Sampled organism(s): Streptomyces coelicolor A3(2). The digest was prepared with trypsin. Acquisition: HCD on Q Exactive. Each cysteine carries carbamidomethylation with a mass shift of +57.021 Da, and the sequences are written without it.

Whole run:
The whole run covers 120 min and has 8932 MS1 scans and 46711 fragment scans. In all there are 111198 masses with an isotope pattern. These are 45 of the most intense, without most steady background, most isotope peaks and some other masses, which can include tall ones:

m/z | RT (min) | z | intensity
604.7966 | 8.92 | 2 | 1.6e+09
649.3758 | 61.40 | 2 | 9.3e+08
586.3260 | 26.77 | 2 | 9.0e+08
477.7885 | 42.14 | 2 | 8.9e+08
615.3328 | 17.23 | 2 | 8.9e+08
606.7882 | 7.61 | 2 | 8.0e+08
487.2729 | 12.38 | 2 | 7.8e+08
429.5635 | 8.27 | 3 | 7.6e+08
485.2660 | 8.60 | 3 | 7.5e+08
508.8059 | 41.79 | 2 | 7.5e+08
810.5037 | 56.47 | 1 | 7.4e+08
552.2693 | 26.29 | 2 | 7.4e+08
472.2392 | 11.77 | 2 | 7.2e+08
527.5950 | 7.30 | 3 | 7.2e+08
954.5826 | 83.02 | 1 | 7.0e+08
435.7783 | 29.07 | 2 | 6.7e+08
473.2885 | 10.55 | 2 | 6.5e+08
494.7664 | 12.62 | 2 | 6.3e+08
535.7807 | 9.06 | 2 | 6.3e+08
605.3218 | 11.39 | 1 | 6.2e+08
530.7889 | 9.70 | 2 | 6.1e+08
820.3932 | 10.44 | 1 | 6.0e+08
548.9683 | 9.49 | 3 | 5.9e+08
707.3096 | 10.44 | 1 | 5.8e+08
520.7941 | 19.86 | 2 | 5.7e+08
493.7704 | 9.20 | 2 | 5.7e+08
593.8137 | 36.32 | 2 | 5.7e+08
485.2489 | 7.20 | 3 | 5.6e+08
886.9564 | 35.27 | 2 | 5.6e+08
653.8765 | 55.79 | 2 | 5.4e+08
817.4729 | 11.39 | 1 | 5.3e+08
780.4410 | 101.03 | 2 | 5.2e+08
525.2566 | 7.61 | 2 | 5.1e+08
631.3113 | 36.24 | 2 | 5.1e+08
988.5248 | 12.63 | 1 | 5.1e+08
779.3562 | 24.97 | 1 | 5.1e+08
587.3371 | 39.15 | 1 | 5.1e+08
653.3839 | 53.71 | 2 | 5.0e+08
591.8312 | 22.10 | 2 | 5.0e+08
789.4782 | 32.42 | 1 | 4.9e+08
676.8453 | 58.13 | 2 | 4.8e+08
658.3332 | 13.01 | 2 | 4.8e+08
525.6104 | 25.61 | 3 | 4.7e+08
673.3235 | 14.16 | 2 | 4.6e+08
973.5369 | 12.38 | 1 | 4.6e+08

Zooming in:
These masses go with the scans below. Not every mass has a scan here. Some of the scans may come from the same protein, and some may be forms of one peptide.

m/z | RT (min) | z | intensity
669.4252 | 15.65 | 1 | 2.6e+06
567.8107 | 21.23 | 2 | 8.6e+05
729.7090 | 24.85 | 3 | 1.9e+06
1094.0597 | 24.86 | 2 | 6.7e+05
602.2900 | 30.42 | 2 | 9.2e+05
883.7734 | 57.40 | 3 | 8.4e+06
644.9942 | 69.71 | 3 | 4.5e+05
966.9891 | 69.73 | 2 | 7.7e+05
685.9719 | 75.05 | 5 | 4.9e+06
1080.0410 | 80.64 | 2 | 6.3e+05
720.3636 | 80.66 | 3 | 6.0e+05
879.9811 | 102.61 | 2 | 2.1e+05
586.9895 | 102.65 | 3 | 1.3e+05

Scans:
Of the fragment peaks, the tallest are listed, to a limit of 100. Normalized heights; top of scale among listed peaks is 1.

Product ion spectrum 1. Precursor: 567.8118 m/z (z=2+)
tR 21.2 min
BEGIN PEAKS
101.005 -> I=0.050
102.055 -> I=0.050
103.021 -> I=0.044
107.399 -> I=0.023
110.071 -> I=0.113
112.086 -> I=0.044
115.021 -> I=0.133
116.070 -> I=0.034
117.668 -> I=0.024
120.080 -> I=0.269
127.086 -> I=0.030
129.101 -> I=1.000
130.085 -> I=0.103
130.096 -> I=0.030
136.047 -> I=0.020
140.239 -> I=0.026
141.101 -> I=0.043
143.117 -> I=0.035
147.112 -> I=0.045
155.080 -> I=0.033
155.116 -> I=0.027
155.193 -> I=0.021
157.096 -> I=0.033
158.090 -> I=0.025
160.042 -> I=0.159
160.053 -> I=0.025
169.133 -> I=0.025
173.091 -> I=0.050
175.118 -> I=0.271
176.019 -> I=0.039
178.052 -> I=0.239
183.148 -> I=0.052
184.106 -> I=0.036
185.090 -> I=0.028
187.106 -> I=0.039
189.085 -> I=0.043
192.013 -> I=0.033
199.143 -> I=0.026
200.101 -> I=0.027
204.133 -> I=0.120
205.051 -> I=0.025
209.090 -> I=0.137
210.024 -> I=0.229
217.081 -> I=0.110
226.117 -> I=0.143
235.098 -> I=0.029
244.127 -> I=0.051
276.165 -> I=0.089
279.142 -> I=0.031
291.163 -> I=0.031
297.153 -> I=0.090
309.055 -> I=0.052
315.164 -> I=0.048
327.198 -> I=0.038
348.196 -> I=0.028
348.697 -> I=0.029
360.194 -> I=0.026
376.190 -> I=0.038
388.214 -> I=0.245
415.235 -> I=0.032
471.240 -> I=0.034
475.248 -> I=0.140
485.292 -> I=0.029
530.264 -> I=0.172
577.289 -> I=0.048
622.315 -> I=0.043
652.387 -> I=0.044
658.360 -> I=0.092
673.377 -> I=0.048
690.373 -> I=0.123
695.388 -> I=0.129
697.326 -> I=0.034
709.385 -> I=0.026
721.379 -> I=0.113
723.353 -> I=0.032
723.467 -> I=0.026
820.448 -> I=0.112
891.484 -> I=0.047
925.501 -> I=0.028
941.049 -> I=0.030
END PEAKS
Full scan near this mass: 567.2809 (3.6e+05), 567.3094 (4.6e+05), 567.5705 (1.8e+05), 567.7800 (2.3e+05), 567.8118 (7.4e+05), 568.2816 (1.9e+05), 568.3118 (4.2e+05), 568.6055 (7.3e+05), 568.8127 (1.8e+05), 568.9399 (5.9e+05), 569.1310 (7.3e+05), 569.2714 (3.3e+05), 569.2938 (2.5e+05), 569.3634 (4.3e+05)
Labelled peaks: immonium F (120.080); y1-H2O (129.101); y1-NH3 (130.085); y1 (147.112); y2-NH3 (187.106); y2 (204.133); b2-H2O (226.117); b2 (244.127); y3 (291.163); b3-H2O (297.153); b3 (315.164); y4 (388.214); y5 (475.248); y6 (622.315); y7 (721.379); y8 (820.448); y9 (891.484)
Candidate: DKAVVFSPSGK
ID confidence: fairly high, 90%
Source protein: Integral membrane lysyl-tRNA synthetase (SCO3397, Q9X8H7)

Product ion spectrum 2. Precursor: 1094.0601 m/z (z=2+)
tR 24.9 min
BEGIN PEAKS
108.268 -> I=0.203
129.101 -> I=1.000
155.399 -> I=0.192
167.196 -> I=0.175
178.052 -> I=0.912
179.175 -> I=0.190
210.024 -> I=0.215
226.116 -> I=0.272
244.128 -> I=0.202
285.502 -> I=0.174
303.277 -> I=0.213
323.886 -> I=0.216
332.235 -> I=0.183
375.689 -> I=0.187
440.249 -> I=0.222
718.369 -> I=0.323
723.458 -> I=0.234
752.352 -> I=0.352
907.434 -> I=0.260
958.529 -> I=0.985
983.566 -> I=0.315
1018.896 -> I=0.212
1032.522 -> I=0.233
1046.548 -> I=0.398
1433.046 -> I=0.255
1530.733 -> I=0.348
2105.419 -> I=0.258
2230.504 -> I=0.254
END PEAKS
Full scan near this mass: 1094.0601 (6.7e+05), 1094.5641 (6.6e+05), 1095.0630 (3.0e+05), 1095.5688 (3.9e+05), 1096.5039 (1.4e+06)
Labelled peaks: y1-H2O (129.101); b3-H2O (226.116); b3 (244.128); b5-H2O (440.249); y7 (718.369); y19-NH3²⁺ (907.434); y11 (1046.548); y16 (1530.733)
Candidate: AATITAKPTGDNTGAVGADLQSK
ID confidence: low, 60%
Source protein: Integral membrane efflux protein (SCO2164, Q8CK05), if the peptide is right

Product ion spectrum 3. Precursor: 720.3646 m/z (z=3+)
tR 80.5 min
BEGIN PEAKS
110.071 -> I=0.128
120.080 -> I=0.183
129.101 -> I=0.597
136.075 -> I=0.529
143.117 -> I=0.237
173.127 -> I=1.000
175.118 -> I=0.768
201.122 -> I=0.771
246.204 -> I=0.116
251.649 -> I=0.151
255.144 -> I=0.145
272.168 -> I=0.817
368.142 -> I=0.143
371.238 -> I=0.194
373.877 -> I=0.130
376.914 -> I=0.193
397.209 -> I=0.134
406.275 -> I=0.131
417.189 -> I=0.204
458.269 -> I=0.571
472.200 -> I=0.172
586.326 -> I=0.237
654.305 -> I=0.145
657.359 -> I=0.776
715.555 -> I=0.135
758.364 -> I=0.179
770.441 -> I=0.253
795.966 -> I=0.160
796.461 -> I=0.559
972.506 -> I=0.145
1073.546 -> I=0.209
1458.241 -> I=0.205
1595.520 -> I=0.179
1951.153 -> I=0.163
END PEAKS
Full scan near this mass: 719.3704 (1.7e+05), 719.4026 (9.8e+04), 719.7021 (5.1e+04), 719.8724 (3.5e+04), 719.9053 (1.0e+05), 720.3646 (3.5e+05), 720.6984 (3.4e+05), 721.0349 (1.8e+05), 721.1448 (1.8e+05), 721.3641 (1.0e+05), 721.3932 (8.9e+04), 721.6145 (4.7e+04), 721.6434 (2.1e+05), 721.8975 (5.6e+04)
Labelled peaks: a2 (173.127); y1 (175.118); b2 (201.122); y2-NH3 (255.144); y2 (272.168); y3 (371.238); y4 (458.269); y5 (586.326); b7-H2O (654.305); y6 (657.359); y7 (770.441); y9 (972.506); y10 (1073.546)
Candidate: TVAGLDDVTDVTSDLAQSVPR
ID confidence: high, 99%
Source protein: Integral membrane efflux protein (SCO2164, Q8CK05)

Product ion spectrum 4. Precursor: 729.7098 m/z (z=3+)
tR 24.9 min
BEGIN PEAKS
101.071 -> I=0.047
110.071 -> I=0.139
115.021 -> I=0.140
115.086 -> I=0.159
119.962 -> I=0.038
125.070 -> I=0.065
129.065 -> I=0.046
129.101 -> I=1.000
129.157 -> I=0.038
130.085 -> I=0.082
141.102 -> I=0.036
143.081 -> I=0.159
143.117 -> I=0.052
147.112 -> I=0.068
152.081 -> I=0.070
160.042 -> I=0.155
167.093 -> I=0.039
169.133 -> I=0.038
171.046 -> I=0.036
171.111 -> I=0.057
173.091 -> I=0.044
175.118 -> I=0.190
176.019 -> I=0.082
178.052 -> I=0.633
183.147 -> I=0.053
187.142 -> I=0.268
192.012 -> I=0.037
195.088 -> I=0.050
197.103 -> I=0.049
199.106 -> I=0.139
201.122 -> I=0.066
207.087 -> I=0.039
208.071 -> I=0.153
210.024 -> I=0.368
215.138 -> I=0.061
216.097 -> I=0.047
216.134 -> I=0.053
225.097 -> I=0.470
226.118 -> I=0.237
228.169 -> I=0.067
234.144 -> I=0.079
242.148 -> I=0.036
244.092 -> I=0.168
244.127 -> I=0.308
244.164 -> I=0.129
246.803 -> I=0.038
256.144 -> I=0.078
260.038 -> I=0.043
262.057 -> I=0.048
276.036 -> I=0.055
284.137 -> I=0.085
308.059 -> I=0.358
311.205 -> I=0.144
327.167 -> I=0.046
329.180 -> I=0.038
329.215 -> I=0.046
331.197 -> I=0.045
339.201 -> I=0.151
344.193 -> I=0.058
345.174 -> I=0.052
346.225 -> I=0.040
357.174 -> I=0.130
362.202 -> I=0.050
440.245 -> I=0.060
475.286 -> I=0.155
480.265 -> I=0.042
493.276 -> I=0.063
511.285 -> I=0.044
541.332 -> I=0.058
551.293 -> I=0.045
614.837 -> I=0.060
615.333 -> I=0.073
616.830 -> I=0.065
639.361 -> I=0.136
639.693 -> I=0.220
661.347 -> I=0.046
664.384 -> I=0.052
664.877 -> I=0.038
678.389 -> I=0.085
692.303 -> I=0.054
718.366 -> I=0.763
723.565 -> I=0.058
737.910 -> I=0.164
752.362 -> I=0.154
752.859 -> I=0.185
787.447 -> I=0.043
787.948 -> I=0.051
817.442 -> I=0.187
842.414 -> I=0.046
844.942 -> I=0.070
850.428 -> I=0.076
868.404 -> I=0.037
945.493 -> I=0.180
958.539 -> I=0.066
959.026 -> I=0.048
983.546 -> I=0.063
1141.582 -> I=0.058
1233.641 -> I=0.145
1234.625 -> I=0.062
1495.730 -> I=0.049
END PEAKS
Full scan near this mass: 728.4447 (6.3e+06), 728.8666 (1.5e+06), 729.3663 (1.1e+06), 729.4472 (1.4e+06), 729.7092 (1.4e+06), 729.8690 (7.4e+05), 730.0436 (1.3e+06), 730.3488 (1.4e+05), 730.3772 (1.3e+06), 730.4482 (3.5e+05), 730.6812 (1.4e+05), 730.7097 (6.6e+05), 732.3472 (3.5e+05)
Labelled peaks: immonium Q (101.071); a2 (115.086); b2-H2O (125.070); y1-H2O (129.101); y1-NH3 (130.085); b2 (143.081); y1 (147.112); y3-NH3²⁺ (173.091); a3 (216.134); b3-H2O (226.118); y2 (234.144); internal GAD (244.092); b3 (244.127); internal LQS (329.180); b4-H2O (339.201); y3-H2O (344.193); y3-NH3 (345.174); internal DLQ (357.174); y3 (362.202); b5-H2O (440.245); y4 (475.286); b6-H2O (511.285); y6 (661.347); y7 (718.366); y8 (817.442); y10 (945.493); b12 (1141.582)
Candidate: AATITAKPTGDNTGAVGADLQSK
ID confidence: high, 99%
Source protein: Integral membrane efflux protein (SCO2164, Q8CK05)

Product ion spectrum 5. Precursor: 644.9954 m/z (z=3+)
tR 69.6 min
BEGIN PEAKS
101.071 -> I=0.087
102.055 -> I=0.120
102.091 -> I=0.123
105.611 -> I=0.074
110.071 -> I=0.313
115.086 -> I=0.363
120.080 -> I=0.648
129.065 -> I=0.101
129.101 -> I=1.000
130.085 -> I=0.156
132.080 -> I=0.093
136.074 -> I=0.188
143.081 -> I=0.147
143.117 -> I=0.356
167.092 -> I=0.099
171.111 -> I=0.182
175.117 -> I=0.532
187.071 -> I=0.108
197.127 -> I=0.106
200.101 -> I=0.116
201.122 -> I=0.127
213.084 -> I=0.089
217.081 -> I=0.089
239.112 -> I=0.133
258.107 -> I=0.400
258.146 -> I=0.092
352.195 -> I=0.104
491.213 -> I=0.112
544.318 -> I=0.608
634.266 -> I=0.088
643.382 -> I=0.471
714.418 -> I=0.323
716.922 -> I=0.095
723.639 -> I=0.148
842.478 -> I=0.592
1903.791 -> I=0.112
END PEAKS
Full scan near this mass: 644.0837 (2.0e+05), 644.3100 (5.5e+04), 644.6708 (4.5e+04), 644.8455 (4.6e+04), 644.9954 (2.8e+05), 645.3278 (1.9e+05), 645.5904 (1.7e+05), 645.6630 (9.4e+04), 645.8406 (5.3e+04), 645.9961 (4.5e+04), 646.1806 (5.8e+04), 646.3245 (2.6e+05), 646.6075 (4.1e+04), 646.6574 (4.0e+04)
Labelled peaks: immonium Q (101.071); a2 (115.086); immonium F (120.080); internal AG (129.065); b2 (143.081); internal LG-CO (143.117); internal LG (171.111); y1 (175.117); internal AD (187.071); internal AQ (200.101); internal TD (217.081); b3 (258.107); y5 (544.318); y6 (643.382); y7 (714.418); y9 (842.478)
Candidate: AADAGFTDQTLGAAVAQAVR
ID confidence: fairly high, 90%
Source protein: Integral membrane efflux protein (SCO2164, Q8CK05)

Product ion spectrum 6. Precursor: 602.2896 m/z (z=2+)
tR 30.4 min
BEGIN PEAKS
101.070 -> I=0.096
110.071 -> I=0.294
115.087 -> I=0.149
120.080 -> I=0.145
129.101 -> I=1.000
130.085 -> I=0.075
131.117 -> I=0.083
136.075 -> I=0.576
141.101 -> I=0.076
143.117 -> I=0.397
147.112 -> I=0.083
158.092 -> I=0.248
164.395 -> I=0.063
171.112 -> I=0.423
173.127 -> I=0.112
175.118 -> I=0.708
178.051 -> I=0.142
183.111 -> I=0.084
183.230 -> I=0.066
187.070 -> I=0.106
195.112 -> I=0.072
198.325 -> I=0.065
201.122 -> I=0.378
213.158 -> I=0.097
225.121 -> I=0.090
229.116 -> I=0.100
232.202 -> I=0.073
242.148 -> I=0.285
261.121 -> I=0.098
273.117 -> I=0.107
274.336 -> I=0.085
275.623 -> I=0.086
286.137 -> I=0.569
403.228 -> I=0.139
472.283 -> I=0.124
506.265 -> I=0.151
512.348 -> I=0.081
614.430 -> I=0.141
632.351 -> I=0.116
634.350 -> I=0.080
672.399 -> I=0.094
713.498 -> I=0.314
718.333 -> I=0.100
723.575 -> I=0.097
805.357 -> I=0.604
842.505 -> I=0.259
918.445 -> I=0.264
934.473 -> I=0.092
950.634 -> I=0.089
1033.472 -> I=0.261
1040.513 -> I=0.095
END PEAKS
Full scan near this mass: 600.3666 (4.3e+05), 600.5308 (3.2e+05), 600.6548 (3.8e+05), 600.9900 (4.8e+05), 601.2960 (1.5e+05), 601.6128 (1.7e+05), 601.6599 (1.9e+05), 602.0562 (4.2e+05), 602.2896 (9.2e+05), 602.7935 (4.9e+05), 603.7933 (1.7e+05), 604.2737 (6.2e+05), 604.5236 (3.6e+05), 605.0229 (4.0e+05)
Labelled peaks: a2 (143.117); y1-NH3 (158.092); b2 (171.112); y1 (175.118); y2-NH3 (273.117); b3 (286.137); y3 (403.228); y6 (718.333); y7 (805.357); y8 (918.445); y9 (1033.472)
Candidate: VADLSDAELDR
ID confidence: fairly high, 90%
Source protein: Integral membrane lysyl-tRNA synthetase (SCO3397, Q9X8H7)

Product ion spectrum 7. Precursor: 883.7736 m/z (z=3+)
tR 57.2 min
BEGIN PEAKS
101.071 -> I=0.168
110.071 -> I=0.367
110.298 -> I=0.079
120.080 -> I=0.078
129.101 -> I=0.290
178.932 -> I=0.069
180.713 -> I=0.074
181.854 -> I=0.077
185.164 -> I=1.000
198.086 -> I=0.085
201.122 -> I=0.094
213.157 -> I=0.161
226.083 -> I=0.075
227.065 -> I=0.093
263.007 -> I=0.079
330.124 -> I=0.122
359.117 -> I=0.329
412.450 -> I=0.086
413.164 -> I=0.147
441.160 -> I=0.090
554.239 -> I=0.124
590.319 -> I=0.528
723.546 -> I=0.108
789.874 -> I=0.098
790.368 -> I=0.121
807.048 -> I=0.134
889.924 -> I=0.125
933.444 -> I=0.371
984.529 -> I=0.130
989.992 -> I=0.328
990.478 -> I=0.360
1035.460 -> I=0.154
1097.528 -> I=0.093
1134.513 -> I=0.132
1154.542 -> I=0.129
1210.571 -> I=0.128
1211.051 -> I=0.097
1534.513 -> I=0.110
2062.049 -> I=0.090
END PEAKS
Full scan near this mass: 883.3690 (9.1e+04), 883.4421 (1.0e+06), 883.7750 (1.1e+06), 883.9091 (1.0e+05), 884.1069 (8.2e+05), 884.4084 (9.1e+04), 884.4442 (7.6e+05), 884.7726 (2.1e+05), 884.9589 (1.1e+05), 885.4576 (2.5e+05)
Labelled peaks: nothing assigned
Candidate: no confident match

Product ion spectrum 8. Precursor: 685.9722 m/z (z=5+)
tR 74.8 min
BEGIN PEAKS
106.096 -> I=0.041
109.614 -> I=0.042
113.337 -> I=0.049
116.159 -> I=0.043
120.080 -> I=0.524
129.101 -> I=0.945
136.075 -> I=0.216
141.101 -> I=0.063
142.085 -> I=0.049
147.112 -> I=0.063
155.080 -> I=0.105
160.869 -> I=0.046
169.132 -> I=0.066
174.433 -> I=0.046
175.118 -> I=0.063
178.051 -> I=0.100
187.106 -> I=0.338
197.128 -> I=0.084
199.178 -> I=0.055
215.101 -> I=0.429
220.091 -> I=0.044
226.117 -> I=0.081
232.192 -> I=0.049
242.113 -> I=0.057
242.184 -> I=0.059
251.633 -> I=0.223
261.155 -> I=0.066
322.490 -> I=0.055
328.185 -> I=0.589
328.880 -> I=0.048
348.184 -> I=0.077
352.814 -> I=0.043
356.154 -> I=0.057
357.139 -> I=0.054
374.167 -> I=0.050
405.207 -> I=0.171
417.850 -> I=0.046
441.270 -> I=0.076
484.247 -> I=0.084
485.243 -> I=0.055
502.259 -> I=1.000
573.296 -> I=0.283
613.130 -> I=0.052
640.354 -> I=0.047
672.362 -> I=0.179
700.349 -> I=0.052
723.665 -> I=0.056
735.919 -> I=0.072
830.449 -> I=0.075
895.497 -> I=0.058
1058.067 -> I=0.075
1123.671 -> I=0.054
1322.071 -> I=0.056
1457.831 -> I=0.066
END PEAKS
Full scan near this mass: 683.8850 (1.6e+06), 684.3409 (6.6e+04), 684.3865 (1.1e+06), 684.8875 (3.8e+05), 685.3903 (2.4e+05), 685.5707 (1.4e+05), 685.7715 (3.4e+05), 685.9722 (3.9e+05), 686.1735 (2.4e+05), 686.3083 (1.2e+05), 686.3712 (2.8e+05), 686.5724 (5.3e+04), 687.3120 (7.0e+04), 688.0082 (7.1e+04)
Labelled peaks: nothing assigned
Candidate: no confident match

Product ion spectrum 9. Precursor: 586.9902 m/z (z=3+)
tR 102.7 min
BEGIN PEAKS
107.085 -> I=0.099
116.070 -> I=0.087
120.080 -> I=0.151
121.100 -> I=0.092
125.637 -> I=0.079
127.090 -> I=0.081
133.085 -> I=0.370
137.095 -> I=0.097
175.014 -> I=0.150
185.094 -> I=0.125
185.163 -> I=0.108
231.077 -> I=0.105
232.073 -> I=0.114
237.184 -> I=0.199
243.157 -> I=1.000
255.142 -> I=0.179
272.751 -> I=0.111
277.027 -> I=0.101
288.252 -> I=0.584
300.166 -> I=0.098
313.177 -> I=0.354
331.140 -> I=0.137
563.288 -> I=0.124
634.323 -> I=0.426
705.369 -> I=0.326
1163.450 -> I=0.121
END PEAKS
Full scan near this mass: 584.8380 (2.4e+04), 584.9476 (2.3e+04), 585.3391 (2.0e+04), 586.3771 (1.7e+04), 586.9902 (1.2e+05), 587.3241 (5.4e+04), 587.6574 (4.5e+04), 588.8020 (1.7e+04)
Labelled peaks: immonium F (120.080); b2 (232.073); y2-NH3 (255.142); b3 (331.140); y5 (563.288); y6 (634.323)
Candidate: ACVLVGLLDIAAGSFPR
ID confidence: fairly high, 90%
Source protein: Integral membrane lysyl-tRNA synthetase (SCO3397, Q9X8H7)

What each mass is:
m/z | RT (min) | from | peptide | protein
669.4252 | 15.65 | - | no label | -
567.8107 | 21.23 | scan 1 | DKAVVFSPSGK | Integral membrane lysyl-tRNA synthetase (Q9X8H7)
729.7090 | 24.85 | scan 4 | AATITAKPTGDNTGAVGADLQSK | Integral membrane efflux protein (Q8CK05)
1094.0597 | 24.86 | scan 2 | AATITAKPTGDNTGAVGADLQSK (uncertain) | Integral membrane efflux protein (Q8CK05), if the peptide is right
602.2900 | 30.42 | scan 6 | VADLSDAELDR | Integral membrane lysyl-tRNA synthetase (Q9X8H7)
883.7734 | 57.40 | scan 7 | no label | -
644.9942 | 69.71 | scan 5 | AADAGFTDQTLGAAVAQAVR | Integral membrane efflux protein (Q8CK05)
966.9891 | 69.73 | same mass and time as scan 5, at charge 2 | AADAGFTDQTLGAAVAQAVR | Integral membrane efflux protein (Q8CK05)
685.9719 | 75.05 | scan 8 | no label | -
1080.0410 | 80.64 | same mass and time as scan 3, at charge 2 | TVAGLDDVTDVTSDLAQSVPR | Integral membrane efflux protein (Q8CK05)
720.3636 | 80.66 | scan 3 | TVAGLDDVTDVTSDLAQSVPR | Integral membrane efflux protein (Q8CK05)
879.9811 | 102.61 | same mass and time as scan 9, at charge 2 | ACVLVGLLDIAAGSFPR | Integral membrane lysyl-tRNA synthetase (Q9X8H7)
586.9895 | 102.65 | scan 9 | ACVLVGLLDIAAGSFPR | Integral membrane lysyl-tRNA synthetase (Q9X8H7)

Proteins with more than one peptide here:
- Scans 1, 6 and 9: 3 peptides of Integral membrane lysyl-tRNA synthetase (SCO3397, Q9X8H7). These scans cover residues 31-47, 265-275 and 382-392 of its 601 residues.
- Scans 3, 4 and 5: 3 peptides of Integral membrane efflux protein (SCO2164, Q8CK05). These scans cover residues 689-709, 718-737 and 800-822 of its 1041 residues. Scan 2 may belong here too.